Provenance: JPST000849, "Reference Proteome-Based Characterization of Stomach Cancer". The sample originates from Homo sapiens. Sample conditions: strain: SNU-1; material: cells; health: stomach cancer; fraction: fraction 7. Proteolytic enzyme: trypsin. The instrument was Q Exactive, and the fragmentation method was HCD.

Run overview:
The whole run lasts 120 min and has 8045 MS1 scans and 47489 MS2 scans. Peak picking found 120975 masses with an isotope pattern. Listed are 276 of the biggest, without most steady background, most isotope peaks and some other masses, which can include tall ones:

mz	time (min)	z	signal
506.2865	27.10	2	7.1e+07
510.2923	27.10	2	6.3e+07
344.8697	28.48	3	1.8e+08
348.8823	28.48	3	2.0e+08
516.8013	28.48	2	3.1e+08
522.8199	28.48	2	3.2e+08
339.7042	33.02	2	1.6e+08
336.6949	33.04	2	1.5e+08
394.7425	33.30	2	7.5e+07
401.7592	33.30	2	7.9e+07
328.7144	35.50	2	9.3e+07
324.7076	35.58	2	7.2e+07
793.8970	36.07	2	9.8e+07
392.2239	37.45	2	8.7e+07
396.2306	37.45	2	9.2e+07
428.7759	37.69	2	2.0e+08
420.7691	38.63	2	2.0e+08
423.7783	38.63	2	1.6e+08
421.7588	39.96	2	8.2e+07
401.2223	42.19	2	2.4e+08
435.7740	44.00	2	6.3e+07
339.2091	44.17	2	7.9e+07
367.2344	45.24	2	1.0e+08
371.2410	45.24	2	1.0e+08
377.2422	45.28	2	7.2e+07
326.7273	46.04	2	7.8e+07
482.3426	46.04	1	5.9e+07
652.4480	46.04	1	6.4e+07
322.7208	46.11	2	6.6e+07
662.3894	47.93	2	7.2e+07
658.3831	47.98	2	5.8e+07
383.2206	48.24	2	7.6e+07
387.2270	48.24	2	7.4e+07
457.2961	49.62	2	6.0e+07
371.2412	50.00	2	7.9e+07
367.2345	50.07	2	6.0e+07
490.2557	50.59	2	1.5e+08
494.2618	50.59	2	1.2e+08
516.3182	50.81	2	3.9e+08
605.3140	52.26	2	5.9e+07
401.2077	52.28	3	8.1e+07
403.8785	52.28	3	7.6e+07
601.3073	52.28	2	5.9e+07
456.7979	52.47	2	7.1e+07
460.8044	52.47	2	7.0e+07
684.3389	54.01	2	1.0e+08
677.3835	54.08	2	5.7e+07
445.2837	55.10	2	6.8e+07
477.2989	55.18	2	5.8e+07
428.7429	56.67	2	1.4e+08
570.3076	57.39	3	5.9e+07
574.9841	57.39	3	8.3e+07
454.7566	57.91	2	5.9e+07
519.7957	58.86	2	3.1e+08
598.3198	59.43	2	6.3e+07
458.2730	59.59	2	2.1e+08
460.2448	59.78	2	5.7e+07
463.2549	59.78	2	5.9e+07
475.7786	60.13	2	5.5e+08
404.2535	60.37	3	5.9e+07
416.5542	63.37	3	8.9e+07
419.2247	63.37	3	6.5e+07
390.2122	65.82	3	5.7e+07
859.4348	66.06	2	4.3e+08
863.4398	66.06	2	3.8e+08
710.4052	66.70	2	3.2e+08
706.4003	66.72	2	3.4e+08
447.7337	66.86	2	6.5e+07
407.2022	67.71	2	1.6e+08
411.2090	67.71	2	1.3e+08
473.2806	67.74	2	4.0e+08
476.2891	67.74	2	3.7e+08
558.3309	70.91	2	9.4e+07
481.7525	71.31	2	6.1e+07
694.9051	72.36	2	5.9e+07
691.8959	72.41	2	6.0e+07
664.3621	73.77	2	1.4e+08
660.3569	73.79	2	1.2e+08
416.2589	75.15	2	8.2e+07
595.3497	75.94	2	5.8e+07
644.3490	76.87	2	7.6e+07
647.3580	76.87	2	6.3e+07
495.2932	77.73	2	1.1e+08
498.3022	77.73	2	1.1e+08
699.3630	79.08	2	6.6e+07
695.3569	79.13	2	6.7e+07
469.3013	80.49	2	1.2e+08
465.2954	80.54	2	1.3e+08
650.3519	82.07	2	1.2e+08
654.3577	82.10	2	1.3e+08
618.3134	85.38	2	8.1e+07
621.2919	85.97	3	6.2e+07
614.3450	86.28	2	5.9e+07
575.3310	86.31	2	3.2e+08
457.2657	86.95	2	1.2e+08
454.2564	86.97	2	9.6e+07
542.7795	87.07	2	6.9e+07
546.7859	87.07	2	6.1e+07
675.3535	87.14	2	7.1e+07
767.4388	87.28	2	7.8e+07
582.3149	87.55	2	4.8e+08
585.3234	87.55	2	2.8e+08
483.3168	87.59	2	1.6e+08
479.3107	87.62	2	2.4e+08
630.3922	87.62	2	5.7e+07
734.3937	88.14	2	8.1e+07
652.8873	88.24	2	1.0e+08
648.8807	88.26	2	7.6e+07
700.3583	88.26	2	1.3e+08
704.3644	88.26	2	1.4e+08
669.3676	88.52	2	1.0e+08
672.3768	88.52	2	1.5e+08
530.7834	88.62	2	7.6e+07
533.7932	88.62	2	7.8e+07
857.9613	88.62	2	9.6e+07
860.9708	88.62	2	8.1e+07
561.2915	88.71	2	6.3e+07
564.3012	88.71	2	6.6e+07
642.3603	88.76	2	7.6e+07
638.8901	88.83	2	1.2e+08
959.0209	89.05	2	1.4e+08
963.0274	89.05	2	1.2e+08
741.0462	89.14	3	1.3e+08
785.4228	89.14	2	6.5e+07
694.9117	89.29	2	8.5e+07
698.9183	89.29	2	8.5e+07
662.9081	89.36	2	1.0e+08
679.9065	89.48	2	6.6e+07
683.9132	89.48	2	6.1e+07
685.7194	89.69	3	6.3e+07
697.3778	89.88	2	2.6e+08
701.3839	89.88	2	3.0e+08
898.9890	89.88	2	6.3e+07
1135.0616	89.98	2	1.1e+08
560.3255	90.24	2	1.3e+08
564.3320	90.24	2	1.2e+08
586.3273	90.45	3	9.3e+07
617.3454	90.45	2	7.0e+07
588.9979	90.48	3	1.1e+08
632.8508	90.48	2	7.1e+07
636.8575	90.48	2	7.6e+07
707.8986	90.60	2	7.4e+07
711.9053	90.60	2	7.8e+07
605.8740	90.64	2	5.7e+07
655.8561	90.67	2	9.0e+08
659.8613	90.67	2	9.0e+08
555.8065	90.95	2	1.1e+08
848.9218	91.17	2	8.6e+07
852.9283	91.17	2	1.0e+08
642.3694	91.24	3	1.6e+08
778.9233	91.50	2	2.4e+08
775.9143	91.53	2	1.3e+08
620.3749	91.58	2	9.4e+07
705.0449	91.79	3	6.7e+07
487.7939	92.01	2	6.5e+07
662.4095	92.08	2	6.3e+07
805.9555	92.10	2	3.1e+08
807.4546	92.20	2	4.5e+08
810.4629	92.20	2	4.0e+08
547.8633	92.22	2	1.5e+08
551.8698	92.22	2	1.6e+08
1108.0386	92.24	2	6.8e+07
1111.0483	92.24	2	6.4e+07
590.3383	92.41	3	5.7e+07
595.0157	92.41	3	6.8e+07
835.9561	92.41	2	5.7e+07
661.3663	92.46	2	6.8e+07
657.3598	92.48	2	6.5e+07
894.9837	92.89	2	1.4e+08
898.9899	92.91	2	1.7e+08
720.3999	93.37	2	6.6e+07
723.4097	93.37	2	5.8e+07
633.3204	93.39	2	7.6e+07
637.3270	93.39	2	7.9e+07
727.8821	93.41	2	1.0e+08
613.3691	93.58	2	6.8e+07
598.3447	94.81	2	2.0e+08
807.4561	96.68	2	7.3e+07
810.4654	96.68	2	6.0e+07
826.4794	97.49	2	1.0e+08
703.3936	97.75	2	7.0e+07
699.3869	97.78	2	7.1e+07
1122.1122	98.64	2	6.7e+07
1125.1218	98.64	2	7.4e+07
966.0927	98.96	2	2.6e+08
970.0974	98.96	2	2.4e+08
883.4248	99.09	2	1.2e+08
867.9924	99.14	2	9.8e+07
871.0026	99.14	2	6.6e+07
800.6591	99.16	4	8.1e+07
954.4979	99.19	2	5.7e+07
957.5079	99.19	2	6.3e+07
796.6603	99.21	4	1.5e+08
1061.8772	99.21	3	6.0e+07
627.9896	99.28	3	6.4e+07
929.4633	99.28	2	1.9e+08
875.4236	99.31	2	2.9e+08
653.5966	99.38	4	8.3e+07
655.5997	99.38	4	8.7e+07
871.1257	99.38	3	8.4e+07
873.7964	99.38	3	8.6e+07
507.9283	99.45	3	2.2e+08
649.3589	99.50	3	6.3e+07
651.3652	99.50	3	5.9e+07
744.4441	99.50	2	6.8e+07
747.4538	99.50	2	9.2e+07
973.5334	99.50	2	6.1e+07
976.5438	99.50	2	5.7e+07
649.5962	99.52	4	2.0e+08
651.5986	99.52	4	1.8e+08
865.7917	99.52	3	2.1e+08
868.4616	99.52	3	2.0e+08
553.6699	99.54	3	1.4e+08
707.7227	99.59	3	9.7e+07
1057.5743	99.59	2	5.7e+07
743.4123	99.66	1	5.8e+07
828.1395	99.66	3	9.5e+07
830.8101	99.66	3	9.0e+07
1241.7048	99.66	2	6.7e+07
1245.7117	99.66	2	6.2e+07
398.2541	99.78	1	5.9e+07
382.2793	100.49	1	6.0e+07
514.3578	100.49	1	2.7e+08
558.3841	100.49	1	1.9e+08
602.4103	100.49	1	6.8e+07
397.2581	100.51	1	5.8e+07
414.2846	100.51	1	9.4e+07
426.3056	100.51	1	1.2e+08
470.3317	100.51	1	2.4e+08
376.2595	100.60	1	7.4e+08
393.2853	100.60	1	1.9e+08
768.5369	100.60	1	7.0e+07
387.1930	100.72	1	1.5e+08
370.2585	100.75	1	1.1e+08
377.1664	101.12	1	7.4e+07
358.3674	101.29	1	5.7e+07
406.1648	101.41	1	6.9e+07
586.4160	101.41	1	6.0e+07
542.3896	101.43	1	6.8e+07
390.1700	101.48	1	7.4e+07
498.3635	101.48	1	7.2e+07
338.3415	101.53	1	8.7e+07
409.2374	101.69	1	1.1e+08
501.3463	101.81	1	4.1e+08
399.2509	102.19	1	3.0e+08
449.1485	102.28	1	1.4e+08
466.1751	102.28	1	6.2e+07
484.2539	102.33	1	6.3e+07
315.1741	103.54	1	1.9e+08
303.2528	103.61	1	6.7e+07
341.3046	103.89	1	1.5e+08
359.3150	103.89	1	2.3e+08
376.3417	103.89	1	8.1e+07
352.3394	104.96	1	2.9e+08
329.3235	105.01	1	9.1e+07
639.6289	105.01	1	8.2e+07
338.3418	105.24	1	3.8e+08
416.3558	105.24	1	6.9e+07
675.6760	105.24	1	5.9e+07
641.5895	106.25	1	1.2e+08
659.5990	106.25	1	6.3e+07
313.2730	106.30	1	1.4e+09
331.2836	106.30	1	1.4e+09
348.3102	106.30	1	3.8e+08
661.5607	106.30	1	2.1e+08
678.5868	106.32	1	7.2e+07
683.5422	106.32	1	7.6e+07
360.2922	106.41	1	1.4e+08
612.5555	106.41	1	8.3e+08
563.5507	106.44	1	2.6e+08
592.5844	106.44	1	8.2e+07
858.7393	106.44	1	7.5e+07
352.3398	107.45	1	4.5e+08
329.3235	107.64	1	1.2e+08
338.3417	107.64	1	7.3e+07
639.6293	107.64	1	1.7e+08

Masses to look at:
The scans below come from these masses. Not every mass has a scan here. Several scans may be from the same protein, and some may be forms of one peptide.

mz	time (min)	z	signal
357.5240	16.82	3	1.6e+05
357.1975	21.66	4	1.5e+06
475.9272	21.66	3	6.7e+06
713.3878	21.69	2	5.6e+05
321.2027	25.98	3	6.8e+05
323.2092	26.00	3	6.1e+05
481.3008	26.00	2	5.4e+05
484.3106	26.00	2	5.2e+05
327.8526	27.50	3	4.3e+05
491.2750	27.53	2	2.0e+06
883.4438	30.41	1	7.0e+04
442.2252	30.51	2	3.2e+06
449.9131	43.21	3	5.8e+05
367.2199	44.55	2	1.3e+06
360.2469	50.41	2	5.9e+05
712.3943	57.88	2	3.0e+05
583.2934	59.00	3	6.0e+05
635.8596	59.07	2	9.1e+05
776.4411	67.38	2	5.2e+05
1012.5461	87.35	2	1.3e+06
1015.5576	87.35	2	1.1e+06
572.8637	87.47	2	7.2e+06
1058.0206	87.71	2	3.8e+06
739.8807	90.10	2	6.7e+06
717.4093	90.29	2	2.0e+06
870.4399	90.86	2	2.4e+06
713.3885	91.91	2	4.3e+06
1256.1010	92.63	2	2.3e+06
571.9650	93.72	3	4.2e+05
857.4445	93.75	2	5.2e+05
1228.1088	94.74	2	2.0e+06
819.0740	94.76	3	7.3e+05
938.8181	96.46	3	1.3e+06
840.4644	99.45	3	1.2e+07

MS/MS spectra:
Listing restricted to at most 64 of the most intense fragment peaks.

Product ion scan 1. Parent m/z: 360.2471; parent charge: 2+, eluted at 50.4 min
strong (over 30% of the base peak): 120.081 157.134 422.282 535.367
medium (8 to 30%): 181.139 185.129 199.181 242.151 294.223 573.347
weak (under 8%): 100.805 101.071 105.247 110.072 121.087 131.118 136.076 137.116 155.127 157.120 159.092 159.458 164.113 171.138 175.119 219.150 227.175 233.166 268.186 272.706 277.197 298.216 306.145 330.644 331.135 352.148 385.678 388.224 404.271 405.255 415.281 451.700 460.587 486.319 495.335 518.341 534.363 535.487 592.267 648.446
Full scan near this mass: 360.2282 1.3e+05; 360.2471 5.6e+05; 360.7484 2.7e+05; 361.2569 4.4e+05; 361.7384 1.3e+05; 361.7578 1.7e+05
Assignments: {"181.14": "y1", "294.22": "y2", "535.37": "y5", "268.19": "y5²⁺", "185.13": "b2", "164.11": "y1-NH3", "277.20": "y2-NH3", "518.34": "y5-NH3", "157.13": "a2", "242.15": "AAV internal"}
Possible identities:
- LAAAVLR[Label:13C(6)] (0.80)
Source protein: Ankyrin repeat and KH domain-containing protein 1 (ANKHD1, Q8IWZ3), if the peptide is right

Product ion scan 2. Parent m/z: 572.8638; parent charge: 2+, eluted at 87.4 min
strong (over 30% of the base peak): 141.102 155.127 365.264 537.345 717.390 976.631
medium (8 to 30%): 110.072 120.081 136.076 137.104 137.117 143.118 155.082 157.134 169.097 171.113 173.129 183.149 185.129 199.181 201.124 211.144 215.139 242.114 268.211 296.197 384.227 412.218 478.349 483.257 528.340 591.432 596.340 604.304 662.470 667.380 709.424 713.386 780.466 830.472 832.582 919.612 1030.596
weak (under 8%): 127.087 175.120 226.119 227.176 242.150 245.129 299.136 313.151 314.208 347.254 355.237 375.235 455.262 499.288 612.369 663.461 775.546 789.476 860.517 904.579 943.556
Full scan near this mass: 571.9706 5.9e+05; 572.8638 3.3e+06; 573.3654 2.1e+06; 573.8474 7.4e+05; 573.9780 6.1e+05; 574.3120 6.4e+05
Assignments: {"155.13": "y1", "268.21": "y2", "365.26": "y3", "478.35": "y4", "591.43": "y5", "662.47": "y6", "832.58": "y8", "919.61": "y9", "976.63": "y10", "537.35": "y11²⁺", "169.10": "b2", "226.12": "b3", "313.15": "b4", "483.26": "b6", "667.38": "b8", "780.47": "b9", "137.12": "y1-H2O", "347.25": "y3-H2O", "528.34": "y11-H2O²⁺", "141.10": "a2", "455.26": "a6", "127.09": "PG-CO internal", "143.12": "GL-CO internal", "155.08": "PG internal", "157.13": "LA-CO internal", "171.11": "GL internal", "183.15": "LP-CO internal", "185.13": "LA internal", "199.18": "LL-CO internal", "211.14": "LP internal", "227.18": "LL internal", "242.11": "PGS internal", "242.15": "GLA internal", "299.14": "PGSG internal", "355.24": "GLAL internal", "412.22": "PGSGL internal"}
Possible identities:
- APGSGLALLPLK[Label:13C(6)15N(2)] (0.99)
Source protein: Epiplakin (EPPK1, P58107)

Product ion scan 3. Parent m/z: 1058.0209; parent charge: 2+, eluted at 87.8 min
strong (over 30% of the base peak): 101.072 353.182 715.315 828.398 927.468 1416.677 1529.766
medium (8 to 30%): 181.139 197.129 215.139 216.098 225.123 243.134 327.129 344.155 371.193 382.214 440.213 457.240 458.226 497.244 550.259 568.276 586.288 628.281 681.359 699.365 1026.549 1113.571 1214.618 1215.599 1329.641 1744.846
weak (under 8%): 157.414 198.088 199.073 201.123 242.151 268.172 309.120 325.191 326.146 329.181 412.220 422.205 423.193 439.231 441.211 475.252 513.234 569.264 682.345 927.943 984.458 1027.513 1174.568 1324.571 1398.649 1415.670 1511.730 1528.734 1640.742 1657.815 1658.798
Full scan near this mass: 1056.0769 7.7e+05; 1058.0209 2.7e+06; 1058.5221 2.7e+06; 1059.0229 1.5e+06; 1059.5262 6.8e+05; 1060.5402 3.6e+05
Assignments: {"181.14": "y1", "268.17": "y2", "382.21": "y3", "497.24": "y4", "628.28": "y5", "715.32": "y6", "828.40": "y7", "927.47": "y8", "1026.55": "y9", "1113.57": "y10", "1214.62": "y11", "1329.64": "y12", "1416.68": "y13", "1529.77": "y14", "1657.82": "y15", "1744.85": "y16", "243.13": "b2", "371.19": "b3", "458.23": "b4", "586.29": "b5", "699.37": "b6", "1398.65": "y13-H2O", "1511.73": "y14-H2O", "927.94": "y17-H2O²⁺", "225.12": "b2-H2O", "353.18": "b3-H2O", "440.21": "b4-H2O", "568.28": "b5-H2O", "569.26": "b5-NH3", "681.36": "b6-H2O", "682.35": "b6-NH3", "984.46": "b9-H2O", "215.14": "a2", "198.09": "QS-H2O internal", "201.12": "IS internal", "216.10": "QS internal", "242.15": "LQ internal", "326.15": "QSQ-H2O internal", "329.18": "LQS internal", "344.16": "QSQ internal", "457.24": "LQSQ internal", "101.07": "immonium Q"}
Possible identities:
- ELQSQISDTSVVLSMDNSR[Label:13C(6)] (0.99)
Source protein: Keratin, type II cytoskeletal 8 (KRT8, P05787) (or a close relative)

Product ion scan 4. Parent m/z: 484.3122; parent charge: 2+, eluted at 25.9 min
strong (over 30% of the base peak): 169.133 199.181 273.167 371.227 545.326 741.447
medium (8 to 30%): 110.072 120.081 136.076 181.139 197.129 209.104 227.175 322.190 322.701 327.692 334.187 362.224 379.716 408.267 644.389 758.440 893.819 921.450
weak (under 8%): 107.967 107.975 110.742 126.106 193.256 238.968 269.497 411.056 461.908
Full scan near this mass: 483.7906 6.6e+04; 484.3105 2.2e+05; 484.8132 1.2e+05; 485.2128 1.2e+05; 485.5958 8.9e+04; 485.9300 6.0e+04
Assignments: {"181.14": "y1", "408.27": "y3", "545.33": "y4", "273.17": "y4²⁺", "644.39": "y5", "322.70": "y5²⁺", "741.45": "y6", "371.23": "y6²⁺", "227.18": "b2", "199.18": "a2", "169.13": "PV-CO internal", "197.13": "PV internal", "334.19": "PVH internal", "110.07": "immonium H"}
Possible identities:
- LIPVHQVR[Label:13C(6)] (0.99)
Source protein: U3 small nucleolar RNA-associated protein 18 homolog (UTP18, Q9Y5J1)

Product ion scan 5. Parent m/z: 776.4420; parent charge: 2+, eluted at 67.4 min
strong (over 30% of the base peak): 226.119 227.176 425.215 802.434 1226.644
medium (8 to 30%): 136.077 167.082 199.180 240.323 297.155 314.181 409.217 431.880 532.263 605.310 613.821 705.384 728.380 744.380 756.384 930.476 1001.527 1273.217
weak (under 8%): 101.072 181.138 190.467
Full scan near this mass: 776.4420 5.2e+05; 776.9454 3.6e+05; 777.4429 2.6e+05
Assignments: {"181.14": "y1", "705.38": "y6", "802.43": "y7", "930.48": "y8", "1001.53": "y9", "1226.64": "y11", "613.82": "y11²⁺", "227.18": "b2", "605.31": "y11-NH3²⁺", "199.18": "a2", "226.12": "PQ internal", "297.16": "PQA internal", "425.22": "PQAQ internal", "101.07": "immonium Q"}
Possible identities:
- LLVPQAQPPMPAQR[Label:13C(6)] (0.99)
Source protein: SWI/SNF-related matrix-associated actin-dependent regulator of chromatin subfamily D member 2 (SMARCD2, Q92925)

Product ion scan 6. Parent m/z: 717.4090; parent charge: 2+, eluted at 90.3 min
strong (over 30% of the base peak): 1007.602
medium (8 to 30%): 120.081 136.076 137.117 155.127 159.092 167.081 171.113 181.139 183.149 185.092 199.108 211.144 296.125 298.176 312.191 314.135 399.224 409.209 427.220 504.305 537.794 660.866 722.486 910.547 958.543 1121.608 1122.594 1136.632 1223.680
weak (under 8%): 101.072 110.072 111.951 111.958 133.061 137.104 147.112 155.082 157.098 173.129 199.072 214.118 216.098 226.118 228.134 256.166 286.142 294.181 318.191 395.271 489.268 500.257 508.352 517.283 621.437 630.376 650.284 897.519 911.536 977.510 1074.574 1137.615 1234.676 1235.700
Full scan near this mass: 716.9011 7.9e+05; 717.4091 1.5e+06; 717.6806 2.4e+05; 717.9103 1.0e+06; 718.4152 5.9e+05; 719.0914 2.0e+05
Assignments: {"181.14": "y1", "395.27": "y3", "508.35": "y4", "621.44": "y5", "722.49": "y6", "910.55": "y8", "1007.60": "y9", "504.31": "y9²⁺", "1136.63": "y10", "1223.68": "y11", "660.87": "y12²⁺", "211.14": "b2", "298.18": "b3", "427.22": "b4", "409.21": "b4-H2O", "1122.59": "b11-H2O", "183.15": "a2", "399.22": "a4", "155.08": "PG internal", "157.10": "PS-CO internal", "167.08": "PS-H2O internal", "185.09": "PS internal", "296.13": "PSE-H2O internal", "314.14": "PSE internal", "500.26": "PGMTL internal"}
Possible identities:
- LPSEPGMTLLTIR[Label:13C(6)] (0.99)
Source protein: Axin interactor, dorsalization-associated protein (AIDA, Q96BJ3)

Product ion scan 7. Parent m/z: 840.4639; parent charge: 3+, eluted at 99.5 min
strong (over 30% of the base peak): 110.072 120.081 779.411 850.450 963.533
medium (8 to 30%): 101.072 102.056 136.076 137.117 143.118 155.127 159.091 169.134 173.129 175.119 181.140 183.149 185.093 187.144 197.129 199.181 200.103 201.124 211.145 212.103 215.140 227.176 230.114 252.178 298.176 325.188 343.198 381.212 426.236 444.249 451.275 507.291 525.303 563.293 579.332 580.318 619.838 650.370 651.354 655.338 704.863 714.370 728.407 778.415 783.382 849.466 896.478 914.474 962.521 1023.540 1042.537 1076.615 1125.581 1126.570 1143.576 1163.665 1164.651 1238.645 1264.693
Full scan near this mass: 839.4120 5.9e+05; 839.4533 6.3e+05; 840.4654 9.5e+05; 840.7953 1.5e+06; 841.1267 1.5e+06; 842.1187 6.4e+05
Assignments: {"181.14": "y1", "252.18": "y2", "451.28": "y4", "579.33": "y5", "650.37": "y6", "778.42": "y7", "849.47": "y8", "230.11": "b3", "343.20": "b4", "444.25": "b5", "914.47": "b9", "1042.54": "b11", "1143.58": "b12", "212.10": "b3-H2O", "325.19": "b4-H2O", "426.24": "b5-H2O", "525.30": "b6-H2O", "783.38": "b8-H2O", "896.48": "b9-H2O", "1125.58": "b12-H2O", "1238.65": "b13-H2O", "101.07": "a2", "102.06": "immonium E"}
Possible identities:
- AGTLTVEELGATLTSLLAQAQAQAR[Label:13C(6)] (0.99)
Source protein: Epiplakin (EPPK1, P58107)

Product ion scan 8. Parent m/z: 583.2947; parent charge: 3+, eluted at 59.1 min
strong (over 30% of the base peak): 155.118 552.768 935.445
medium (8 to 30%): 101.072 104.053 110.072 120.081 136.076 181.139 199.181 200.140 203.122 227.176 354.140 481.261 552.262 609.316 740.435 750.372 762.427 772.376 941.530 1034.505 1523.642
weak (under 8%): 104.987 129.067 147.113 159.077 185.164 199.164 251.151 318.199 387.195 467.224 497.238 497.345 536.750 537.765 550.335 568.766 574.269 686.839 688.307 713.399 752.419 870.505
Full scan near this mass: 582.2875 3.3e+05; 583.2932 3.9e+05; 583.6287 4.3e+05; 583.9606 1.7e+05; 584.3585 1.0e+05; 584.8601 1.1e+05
Assignments: {"181.14": "y1", "318.20": "y2", "481.26": "y3", "609.32": "y4", "772.38": "y5", "935.45": "y6", "1034.51": "y7", "686.84": "y10-NH3²⁺", "203.12": "a2", "101.07": "immonium Q", "104.05": "immonium M", "110.07": "immonium H", "136.08": "immonium Y"}
Possible identities:
- VMQQNLVYYQYHR[Label:13C(6)] (0.99)
Source protein: Cartilage-associated protein (CRTAP, O75718)

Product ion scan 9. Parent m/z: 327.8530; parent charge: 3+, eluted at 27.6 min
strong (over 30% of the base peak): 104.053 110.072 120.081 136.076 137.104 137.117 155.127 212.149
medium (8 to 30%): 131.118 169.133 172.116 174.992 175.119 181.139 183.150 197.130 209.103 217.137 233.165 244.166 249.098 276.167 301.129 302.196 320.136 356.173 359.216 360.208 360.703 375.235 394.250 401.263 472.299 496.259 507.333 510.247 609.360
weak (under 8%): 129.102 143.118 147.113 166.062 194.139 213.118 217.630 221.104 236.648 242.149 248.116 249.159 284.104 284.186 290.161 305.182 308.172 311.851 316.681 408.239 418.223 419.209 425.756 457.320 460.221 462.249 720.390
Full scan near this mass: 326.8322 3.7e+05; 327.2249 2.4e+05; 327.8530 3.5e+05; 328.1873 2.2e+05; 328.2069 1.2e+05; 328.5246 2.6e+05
Assignments: {"155.13": "y1", "302.20": "y2", "401.26": "y3", "472.30": "y4", "609.36": "y5", "305.18": "y5²⁺", "425.76": "y7²⁺", "510.25": "b4", "137.12": "y1-H2O", "284.19": "y2-H2O", "720.39": "y6-NH3", "360.70": "y6-NH3²⁺", "217.14": "a2", "308.17": "HAV internal", "104.05": "immonium M", "110.07": "immonium H", "120.08": "immonium F"}
Possible identities:
- MIQHAVFK[Label:13C(6)15N(2)] (0.99)
Source protein: Signal recognition particle subunit SRP54 (SRP54, P61011)

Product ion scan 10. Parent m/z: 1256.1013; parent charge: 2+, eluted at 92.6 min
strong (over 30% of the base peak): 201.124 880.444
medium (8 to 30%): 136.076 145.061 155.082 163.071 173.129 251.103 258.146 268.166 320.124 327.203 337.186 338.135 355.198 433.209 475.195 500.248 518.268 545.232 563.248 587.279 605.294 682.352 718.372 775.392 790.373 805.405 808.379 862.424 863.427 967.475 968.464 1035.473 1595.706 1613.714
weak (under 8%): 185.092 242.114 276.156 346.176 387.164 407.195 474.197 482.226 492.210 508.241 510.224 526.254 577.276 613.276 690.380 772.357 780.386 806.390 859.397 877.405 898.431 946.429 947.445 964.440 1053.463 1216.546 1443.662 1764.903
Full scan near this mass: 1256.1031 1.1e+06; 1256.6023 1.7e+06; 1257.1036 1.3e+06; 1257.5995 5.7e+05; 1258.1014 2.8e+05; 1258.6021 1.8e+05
Assignments: {"163.07": "y2", "276.16": "y3", "526.25": "y5", "613.28": "y6", "880.44": "y9", "967.48": "y10", "510.22": "b5", "808.38": "b9", "1216.55": "b13", "1443.66": "b16", "145.06": "y2-H2O", "258.15": "y3-H2O", "508.24": "y5-H2O", "862.42": "y9-H2O", "185.09": "b2-H2O", "492.21": "b5-H2O", "563.25": "b6-H2O", "790.37": "b9-H2O", "877.41": "b10-H2O", "964.44": "b11-H2O", "1035.47": "b12-H2O", "1613.71": "b18-H2O", "482.23": "a5", "780.39": "a9", "155.08": "PG internal", "173.13": "LS-CO internal", "201.12": "LS internal", "242.11": "SPG internal", "251.10": "SY internal", "268.17": "PGL internal", "320.12": "SYS-H2O internal", "338.14": "SYS internal", "355.20": "SPGL internal", "605.29": "PGLSYS internal", "136.08": "immonium Y", "863.43": "y9-H2O M+1"}
Possible identities:
- TTSGYAGGLSSAYGGLTSPGLSYSLGS (0.90)
Source protein: Keratin, type II cytoskeletal 8 (KRT8, P05787) (or a close relative)

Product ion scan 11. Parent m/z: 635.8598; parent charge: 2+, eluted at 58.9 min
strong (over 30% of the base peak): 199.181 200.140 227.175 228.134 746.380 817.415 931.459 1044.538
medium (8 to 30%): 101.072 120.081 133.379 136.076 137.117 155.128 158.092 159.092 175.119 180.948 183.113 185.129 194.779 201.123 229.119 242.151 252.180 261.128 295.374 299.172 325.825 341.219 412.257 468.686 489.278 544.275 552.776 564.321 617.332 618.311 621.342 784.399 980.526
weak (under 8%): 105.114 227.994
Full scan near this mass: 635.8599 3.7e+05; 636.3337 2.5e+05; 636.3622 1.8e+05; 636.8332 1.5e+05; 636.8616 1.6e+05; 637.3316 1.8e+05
Assignments: {"175.12": "y1", "489.28": "y4", "746.38": "y7", "817.42": "y8", "931.46": "y9", "1044.54": "y10", "227.18": "b2", "158.09": "y1-NH3", "199.18": "a2", "200.14": "LN-CO internal", "228.13": "LN internal", "299.17": "LNA internal", "341.22": "LLN internal", "412.26": "LLNA internal"}
Possible identities:
- ILLNAGAEINSR (0.99)
Source protein: Ankyrin repeat and KH domain-containing protein 1 (ANKHD1, Q8IWZ3) (or a close relative)

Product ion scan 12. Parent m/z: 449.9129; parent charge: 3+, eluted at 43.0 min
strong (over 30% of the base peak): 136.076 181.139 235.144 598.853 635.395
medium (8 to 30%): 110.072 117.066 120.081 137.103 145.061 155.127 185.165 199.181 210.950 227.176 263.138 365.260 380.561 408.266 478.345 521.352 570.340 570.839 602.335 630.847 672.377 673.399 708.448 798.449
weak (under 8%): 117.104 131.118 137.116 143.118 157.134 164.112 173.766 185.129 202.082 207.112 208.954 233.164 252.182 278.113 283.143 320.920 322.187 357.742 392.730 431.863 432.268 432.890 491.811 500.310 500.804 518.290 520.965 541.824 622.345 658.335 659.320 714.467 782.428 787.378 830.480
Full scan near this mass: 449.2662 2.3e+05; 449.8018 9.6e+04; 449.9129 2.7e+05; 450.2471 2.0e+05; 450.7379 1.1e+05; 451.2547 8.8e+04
Assignments: {"181.14": "y1", "365.26": "y3", "708.45": "y6", "500.31": "y8²⁺", "602.34": "y10²⁺", "630.85": "y11²⁺", "145.06": "b2", "202.08": "b3", "164.11": "y1-NH3", "570.34": "y10-CH4SO²⁺", "598.85": "y11-CH4SO²⁺", "117.07": "a2", "120.08": "immonium F", "570.84": "y10-CH4SO²⁺ M+1"}
Possible identities:
- SGGM[Oxidation]ER[Label:13C(6)]PFVLAR[Label:13C(6)] (0.99)
Source protein: Neutral alpha-glucosidase AB (GANAB, Q14697)

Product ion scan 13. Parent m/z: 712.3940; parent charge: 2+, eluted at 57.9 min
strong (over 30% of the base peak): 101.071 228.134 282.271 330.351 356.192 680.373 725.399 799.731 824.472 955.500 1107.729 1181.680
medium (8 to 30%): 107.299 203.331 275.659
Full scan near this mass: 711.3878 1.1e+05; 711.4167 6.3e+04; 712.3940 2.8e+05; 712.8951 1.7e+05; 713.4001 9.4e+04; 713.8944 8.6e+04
Assignments: {"725.40": "y8", "824.47": "y9", "955.50": "y10", "228.13": "b2", "356.19": "b3", "101.07": "immonium Q"}
Possible identities:
- LNQIMVGTGNGLAK[Label:13C(6)15N(2)] (0.90)
Source protein: WD repeat-containing protein 70 (WDR70, Q9NW82)

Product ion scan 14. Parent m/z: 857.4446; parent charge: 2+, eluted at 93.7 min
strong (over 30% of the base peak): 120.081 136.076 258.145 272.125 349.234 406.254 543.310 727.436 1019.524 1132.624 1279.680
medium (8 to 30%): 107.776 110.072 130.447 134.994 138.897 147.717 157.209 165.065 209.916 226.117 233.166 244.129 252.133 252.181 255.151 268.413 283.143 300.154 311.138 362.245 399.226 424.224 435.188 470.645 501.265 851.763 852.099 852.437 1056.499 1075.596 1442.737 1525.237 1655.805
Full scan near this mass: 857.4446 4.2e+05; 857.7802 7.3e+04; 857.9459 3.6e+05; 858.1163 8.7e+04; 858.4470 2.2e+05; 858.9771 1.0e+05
Assignments: {"252.18": "y2", "349.23": "y3", "406.25": "y4", "543.31": "y5", "727.44": "y7", "1019.52": "y9", "1132.62": "y10", "1279.68": "y11", "1442.74": "y12", "272.13": "b3", "435.19": "b4", "501.27": "y9-H2O²⁺", "244.13": "a3", "252.13": "GPP internal", "283.14": "YF-CO internal", "311.14": "YF internal", "424.22": "YFL internal", "110.07": "immonium H", "120.08": "immonium F", "136.08": "immonium Y"}
Possible identities:
- DGVYFLYEALHGPPK[Label:13C(6)15N(2)] (0.99)
Source protein: Adenylosuccinate synthetase isozyme 2 (ADSS2, P30520)

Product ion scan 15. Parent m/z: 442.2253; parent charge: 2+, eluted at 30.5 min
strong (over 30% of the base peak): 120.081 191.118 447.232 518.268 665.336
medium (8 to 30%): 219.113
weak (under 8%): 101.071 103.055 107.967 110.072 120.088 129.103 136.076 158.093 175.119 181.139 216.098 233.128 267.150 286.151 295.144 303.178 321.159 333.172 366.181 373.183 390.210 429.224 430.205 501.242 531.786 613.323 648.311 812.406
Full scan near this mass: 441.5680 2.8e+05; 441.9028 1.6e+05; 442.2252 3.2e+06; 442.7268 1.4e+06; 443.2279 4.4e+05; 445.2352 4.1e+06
Assignments: {"175.12": "y1", "303.18": "y2", "390.21": "y3", "447.23": "y4", "518.27": "y5", "665.34": "y6", "333.17": "y6²⁺", "812.41": "y7", "219.11": "b2", "366.18": "b3", "158.09": "y1-NH3", "286.15": "y2-NH3", "373.18": "y3-NH3", "429.22": "y4-H2O", "430.21": "y4-NH3", "501.24": "y5-NH3", "648.31": "y6-NH3", "191.12": "a2", "216.10": "SQ internal", "267.15": "FF-CO internal", "295.14": "FF internal", "101.07": "immonium Q", "120.08": "immonium F"}
Possible identities:
- AFFAGSQR (0.99)
Source protein: Neutral alpha-glucosidase AB (GANAB, Q14697)

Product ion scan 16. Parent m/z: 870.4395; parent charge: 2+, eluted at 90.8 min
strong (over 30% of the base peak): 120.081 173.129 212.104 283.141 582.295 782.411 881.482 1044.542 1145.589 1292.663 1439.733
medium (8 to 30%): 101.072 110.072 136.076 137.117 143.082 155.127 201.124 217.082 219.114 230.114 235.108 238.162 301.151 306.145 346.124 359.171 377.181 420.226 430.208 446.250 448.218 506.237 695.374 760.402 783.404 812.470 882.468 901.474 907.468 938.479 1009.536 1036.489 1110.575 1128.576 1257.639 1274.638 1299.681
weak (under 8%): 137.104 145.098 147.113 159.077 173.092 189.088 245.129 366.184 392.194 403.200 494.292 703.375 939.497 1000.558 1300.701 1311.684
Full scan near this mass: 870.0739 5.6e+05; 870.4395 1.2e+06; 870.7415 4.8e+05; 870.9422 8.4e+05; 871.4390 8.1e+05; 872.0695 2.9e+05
Assignments: {"238.16": "y2", "582.30": "y5", "695.37": "y6", "782.41": "y7", "881.48": "y8", "1044.54": "y9", "1145.59": "y10", "1292.66": "y11", "1439.73": "y12", "143.08": "b2", "230.11": "b3", "301.15": "b4", "448.22": "b5", "1128.58": "y10-NH3", "1274.64": "y11-H2O", "212.10": "b3-H2O", "283.14": "b4-H2O", "430.21": "b5-H2O", "420.23": "a5", "159.08": "AS internal", "173.13": "SL-CO internal", "201.12": "SL internal", "219.11": "AF internal", "306.15": "SAF internal", "366.18": "AFF internal", "377.18": "ASAF internal", "101.07": "immonium Q", "120.08": "immonium F", "136.08": "immonium Y"}
Possible identities:
- AASAFFTYVSLSQEGR[Label:13C(6)] (0.99)
Source protein: Cytosolic acyl coenzyme A thioester hydrolase (ACOT7, O00154)

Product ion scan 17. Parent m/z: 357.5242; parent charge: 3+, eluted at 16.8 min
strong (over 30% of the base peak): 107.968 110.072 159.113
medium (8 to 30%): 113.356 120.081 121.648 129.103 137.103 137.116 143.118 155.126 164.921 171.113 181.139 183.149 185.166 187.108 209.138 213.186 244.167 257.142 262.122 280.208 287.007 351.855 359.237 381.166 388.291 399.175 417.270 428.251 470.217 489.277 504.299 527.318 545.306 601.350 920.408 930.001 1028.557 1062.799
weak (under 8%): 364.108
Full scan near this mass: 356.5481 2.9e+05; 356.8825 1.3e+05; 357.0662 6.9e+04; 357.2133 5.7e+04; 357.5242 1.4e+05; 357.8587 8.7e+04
Assignments: {"181.14": "y1", "280.21": "y2", "417.27": "y3", "209.14": "y3²⁺", "504.30": "y4", "601.35": "y5", "399.18": "b3", "470.22": "b4", "381.17": "b3-H2O", "257.14": "a2", "351.86": "precursor-NH3³⁺", "110.07": "immonium H", "120.08": "immonium F"}
Possible identities:
- HFNAPSHVR[Label:13C(6)] (0.99)
Source protein: Ribosomal protein uL24-like (RPL26L1, Q9UNX3)

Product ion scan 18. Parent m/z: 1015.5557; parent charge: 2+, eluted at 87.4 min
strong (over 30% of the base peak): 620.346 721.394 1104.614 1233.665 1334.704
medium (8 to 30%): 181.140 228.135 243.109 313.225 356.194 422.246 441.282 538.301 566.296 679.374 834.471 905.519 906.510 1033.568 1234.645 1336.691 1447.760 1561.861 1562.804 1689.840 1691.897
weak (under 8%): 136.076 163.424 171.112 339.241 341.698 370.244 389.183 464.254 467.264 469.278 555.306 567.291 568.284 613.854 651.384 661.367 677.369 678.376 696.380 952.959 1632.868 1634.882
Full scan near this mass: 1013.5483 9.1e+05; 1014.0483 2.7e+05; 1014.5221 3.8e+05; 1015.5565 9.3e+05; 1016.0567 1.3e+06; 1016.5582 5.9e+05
Assignments: {"181.14": "y1", "422.25": "y4", "620.35": "y6", "721.39": "y7", "834.47": "y8", "905.52": "y9", "1033.57": "y10", "1104.61": "y11", "1233.67": "y12", "1334.70": "y13", "1632.87": "y16", "171.11": "b2", "228.14": "b3", "469.28": "b6", "566.30": "b7-NH3", "679.37": "b8-NH3", "441.28": "a6", "243.11": "GAN internal", "356.19": "LGAN internal"}
Possible identities:
- GLGLGANLTEAQALTPTGPSR[Label:13C(6)] (0.99)
Source protein: G-patch domain and KOW motifs-containing protein (GPKOW, Q92917)

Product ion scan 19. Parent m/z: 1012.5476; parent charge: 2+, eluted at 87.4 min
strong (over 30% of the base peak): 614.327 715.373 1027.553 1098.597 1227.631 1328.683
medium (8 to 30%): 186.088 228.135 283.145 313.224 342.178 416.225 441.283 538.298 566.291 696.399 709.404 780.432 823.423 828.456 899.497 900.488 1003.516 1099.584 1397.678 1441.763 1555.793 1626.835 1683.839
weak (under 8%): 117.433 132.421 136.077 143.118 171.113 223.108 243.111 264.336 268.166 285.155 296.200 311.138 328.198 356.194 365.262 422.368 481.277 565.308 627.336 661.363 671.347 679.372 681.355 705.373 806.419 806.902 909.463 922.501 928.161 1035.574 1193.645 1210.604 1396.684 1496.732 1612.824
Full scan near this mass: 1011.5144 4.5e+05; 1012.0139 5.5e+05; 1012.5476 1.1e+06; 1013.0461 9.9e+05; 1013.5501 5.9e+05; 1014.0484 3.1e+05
Compared with scan 18, this peptide measures about 6.02 Da lighter. Recurring here: that scan's b2 and b3. Moved by the same mass: that scan's y4 to 416.23, y6 to 614.33, y7 to 715.37, y8 to 828.46, y9 to 899.50.
Assignments: {"416.23": "y4", "614.33": "y6", "715.37": "y7", "828.46": "y8", "899.50": "y9", "1027.55": "y10", "1098.60": "y11", "1227.63": "y12", "1328.68": "y13", "1441.76": "y14", "1555.79": "y15", "1626.84": "y16", "1683.84": "y17", "171.11": "b2", "228.14": "b3", "696.40": "b8", "342.18": "y3-NH3", "1210.60": "y12-NH3", "565.31": "b7-H2O", "566.29": "b7-NH3", "679.37": "b8-NH3", "780.43": "b9-NH3", "909.46": "b10-NH3", "143.12": "a2", "186.09": "AN internal", "243.11": "GAN internal", "356.19": "LGAN internal"}
Possible identities:
- GLGLGANLTEAQALTPTGPSR (0.99)
Source protein: G-patch domain and KOW motifs-containing protein (GPKOW, Q92917)

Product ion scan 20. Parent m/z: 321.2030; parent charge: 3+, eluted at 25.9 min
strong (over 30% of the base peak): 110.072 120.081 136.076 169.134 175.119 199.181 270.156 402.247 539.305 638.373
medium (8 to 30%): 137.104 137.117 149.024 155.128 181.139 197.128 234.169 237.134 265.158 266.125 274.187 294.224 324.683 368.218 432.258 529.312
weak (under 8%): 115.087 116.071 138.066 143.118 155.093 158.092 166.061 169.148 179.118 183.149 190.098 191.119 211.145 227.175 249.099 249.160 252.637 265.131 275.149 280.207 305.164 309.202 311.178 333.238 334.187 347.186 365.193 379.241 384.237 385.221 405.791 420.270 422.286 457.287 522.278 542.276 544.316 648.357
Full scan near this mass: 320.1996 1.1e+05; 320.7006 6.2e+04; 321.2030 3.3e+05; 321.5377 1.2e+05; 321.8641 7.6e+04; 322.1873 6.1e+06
Relative to scan 4, the neutral mass is about 6.02 Da lighter. The peaks in common include that scan's b2. Moved by the same mass, divided by the ion's charge: that scan's y1 to 175.12, y3 to 402.25, y4 to 539.31, y4²⁺ to 270.16, y5 to 638.37.
Assignments: {"175.12": "y1", "274.19": "y2", "402.25": "y3", "539.31": "y4", "270.16": "y4²⁺", "638.37": "y5", "368.22": "y6²⁺", "227.18": "b2", "158.09": "y1-NH3", "384.24": "y3-H2O", "385.22": "y3-NH3", "522.28": "y4-NH3", "311.18": "y5-NH3²⁺", "199.18": "a2", "169.13": "PV-CO internal", "183.15": "IP-CO internal", "197.13": "PV internal", "211.15": "IP internal", "237.13": "VH internal", "266.13": "HQ internal", "334.19": "PVH internal", "365.19": "VHQ internal", "110.07": "immonium H"}
Possible identities:
- LIPVHQVR (0.99)
Source protein: U3 small nucleolar RNA-associated protein 18 homolog (UTP18, Q9Y5J1)

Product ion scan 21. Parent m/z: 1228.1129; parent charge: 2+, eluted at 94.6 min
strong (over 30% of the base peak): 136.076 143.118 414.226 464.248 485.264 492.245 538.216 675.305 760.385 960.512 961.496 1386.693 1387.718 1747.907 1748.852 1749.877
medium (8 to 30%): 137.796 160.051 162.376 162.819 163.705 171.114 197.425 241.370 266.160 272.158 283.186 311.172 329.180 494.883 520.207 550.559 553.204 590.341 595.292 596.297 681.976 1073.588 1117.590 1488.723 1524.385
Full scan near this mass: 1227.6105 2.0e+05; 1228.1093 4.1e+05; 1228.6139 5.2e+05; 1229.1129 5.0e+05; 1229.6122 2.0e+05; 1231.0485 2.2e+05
Assignments: {"283.19": "y2", "414.23": "y3", "485.26": "y4", "760.39": "y6", "960.51": "y8", "1073.59": "y9", "1747.91": "y15", "171.11": "b2", "272.16": "b3", "329.18": "b4", "492.25": "b5", "266.16": "y2-NH3", "596.30": "y5-NH3", "311.17": "b4-H2O", "143.12": "a2", "464.25": "a5", "675.31": "PYTGQQ internal", "136.08": "immonium Y"}
Possible identities:
- AVTGYTDPYTGQQISLFQAMQK[Label:13C(6)15N(2)] (0.99)
Source protein: Epiplakin (EPPK1, P58107)

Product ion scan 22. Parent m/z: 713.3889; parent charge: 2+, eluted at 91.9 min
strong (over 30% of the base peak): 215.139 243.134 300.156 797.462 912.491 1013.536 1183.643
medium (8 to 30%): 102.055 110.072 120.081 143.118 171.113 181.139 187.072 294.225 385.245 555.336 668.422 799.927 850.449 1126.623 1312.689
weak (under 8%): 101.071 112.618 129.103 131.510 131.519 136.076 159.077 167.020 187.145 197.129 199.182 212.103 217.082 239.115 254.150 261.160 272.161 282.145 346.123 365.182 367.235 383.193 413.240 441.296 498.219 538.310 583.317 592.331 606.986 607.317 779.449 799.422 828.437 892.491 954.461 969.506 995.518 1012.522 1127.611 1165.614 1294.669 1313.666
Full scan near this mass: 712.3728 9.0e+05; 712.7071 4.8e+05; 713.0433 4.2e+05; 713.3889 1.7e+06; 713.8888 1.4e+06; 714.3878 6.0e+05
Assignments: {"181.14": "y1", "294.23": "y2", "441.30": "y3", "555.34": "y4", "668.42": "y5", "797.46": "y6", "912.49": "y7", "1013.54": "y8", "1126.62": "y9", "1183.64": "y10", "592.33": "y10²⁺", "1312.69": "y11", "243.13": "b2", "300.16": "b3", "413.24": "b4", "538.31": "y4-NH3", "779.45": "y6-H2O", "583.32": "y10-H2O²⁺", "1294.67": "y11-H2O", "282.15": "b3-H2O", "215.14": "a2", "272.16": "a3", "385.25": "a4", "143.12": "GL-CO internal", "159.08": "EG-CO internal", "171.11": "GL internal", "187.07": "EG internal", "217.08": "TD internal", "261.16": "FL internal", "346.12": "TDE internal", "102.06": "immonium E", "120.08": "immonium F"}
Possible identities:
- LEGLTDEINFLR[Label:13C(6)] (0.99)
Source protein: Keratin, type II cytoskeletal 8 (KRT8, P05787) (or a close relative)

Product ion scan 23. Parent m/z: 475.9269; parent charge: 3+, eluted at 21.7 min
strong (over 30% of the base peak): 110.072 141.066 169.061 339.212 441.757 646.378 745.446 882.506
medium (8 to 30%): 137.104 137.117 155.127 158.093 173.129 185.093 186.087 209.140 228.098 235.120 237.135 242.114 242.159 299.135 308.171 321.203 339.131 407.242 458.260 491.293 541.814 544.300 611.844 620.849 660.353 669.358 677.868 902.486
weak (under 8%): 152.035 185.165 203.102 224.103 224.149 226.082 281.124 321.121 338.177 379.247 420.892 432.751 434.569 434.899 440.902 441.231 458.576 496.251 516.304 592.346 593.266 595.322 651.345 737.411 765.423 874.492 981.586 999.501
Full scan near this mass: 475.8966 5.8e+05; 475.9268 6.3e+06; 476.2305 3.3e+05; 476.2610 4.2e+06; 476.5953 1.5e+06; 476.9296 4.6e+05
Assignments: {"155.13": "y1", "242.16": "y2", "339.21": "y3", "646.38": "y6", "745.45": "y7", "882.51": "y8", "441.76": "y8²⁺", "491.29": "y9²⁺", "541.81": "y10²⁺", "620.85": "y12²⁺", "677.87": "y13²⁺", "186.09": "b2", "137.12": "y1-H2O", "224.15": "y2-H2O", "321.20": "y3-H2O", "458.26": "y4-H2O", "432.75": "y8-H2O²⁺", "611.84": "y12-H2O²⁺", "669.36": "y13-NH3²⁺", "169.06": "b2-NH3", "226.08": "b3-NH3", "158.09": "a2", "185.09": "PS internal", "203.10": "TT internal", "209.14": "VH-CO internal", "235.12": "HP internal", "237.14": "VH internal", "308.17": "GIH internal", "407.24": "HVGI internal", "110.07": "immonium H"}
Possible identities:
- ANGTTVHVGIHPSK[Label:13C(6)15N(2)] (0.99)
Source protein: Ribosomal protein uL24-like (RPL26L1, Q9UNX3) (or a close relative)

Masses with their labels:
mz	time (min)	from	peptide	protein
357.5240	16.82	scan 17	HFNAPSHVR[Label:13C(6)]	RPL26L1
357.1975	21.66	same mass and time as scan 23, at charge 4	ANGTTVHVGIHPSK[Label:13C(6)15N(2)]	RPL26L1 (or a close relative)
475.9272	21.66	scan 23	ANGTTVHVGIHPSK[Label:13C(6)15N(2)]	RPL26L1 (or a close relative)
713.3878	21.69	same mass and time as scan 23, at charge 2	ANGTTVHVGIHPSK[Label:13C(6)15N(2)]	RPL26L1 (or a close relative)
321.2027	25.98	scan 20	LIPVHQVR	UTP18
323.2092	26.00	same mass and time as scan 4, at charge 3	LIPVHQVR[Label:13C(6)]	UTP18
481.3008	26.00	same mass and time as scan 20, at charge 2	LIPVHQVR	UTP18
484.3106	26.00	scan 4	LIPVHQVR[Label:13C(6)]	UTP18
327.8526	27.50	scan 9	MIQHAVFK[Label:13C(6)15N(2)]	SRP54
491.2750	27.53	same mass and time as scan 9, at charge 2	MIQHAVFK[Label:13C(6)15N(2)]	SRP54
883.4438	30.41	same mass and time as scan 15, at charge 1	AFFAGSQR	GANAB
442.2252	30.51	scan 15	AFFAGSQR	GANAB
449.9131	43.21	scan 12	SGGM[Oxidation]ER[Label:13C(6)]PFVLAR[Label:13C(6)]	GANAB
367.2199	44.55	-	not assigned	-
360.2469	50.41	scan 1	LAAAVLR[Label:13C(6)] (uncertain)	ANKHD1, if the peptide is right
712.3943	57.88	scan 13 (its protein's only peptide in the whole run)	LNQIMVGTGNGLAK[Label:13C(6)15N(2)]	WDR70 (rests on one peptide)
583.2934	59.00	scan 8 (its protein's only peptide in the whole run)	VMQQNLVYYQYHR[Label:13C(6)]	CRTAP (rests on one peptide)
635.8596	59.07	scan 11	ILLNAGAEINSR	ANKHD1 (or a close relative)
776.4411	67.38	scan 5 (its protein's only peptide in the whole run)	LLVPQAQPPMPAQR[Label:13C(6)]	SMARCD2 (rests on one peptide)
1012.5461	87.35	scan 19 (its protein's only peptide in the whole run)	GLGLGANLTEAQALTPTGPSR	GPKOW (rests on one peptide)
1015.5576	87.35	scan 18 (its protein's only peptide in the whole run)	GLGLGANLTEAQALTPTGPSR[Label:13C(6)]	GPKOW (rests on one peptide)
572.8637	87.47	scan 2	APGSGLALLPLK[Label:13C(6)15N(2)]	EPPK1
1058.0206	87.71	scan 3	ELQSQISDTSVVLSMDNSR[Label:13C(6)]	KRT8 (or a close relative)
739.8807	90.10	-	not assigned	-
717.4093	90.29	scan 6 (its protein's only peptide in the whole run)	LPSEPGMTLLTIR[Label:13C(6)]	AIDA (rests on one peptide)
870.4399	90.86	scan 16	AASAFFTYVSLSQEGR[Label:13C(6)]	ACOT7
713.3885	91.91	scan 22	LEGLTDEINFLR[Label:13C(6)]	KRT8 (or a close relative)
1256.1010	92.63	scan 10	TTSGYAGGLSSAYGGLTSPGLSYSLGS	KRT8 (or a close relative)
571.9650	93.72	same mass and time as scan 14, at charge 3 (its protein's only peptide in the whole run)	DGVYFLYEALHGPPK[Label:13C(6)15N(2)]	ADSS2 (rests on one peptide)
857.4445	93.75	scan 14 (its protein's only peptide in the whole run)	DGVYFLYEALHGPPK[Label:13C(6)15N(2)]	ADSS2 (rests on one peptide)
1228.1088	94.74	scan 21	AVTGYTDPYTGQQISLFQAMQK[Label:13C(6)15N(2)]	EPPK1
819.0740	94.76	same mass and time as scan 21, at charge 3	AVTGYTDPYTGQQISLFQAMQK[Label:13C(6)15N(2)]	EPPK1
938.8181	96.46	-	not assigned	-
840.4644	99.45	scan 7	AGTLTVEELGATLTSLLAQAQAQAR[Label:13C(6)]	EPPK1

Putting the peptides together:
- Scans 2, 7 and 21: 3 peptides of Epiplakin (EPPK1, P58107). These scans cover residues 221-232, 687-708 and 2477-2501 of its 5088 residues.
- Scans 3, 10 and 22: 3 peptides of Keratin, type II cytoskeletal 8 (KRT8, P05787). These scans cover residues 214-225, 234-252 and 415-441 of its 483 residues. 1 of the peptides could also come from a close relative.
- Scans 12 and 15: 2 peptides of Neutral alpha-glucosidase AB (GANAB, Q14697). These scans cover residues 591-610 of its 944 residues.
- Scans 17 and 23: 2 peptides of Ribosomal protein uL24-like (RPL26L1, Q9UNX3). These scans cover residues 18-26 and 90-103 of its 145 residues. 1 of the peptides could also come from a close relative.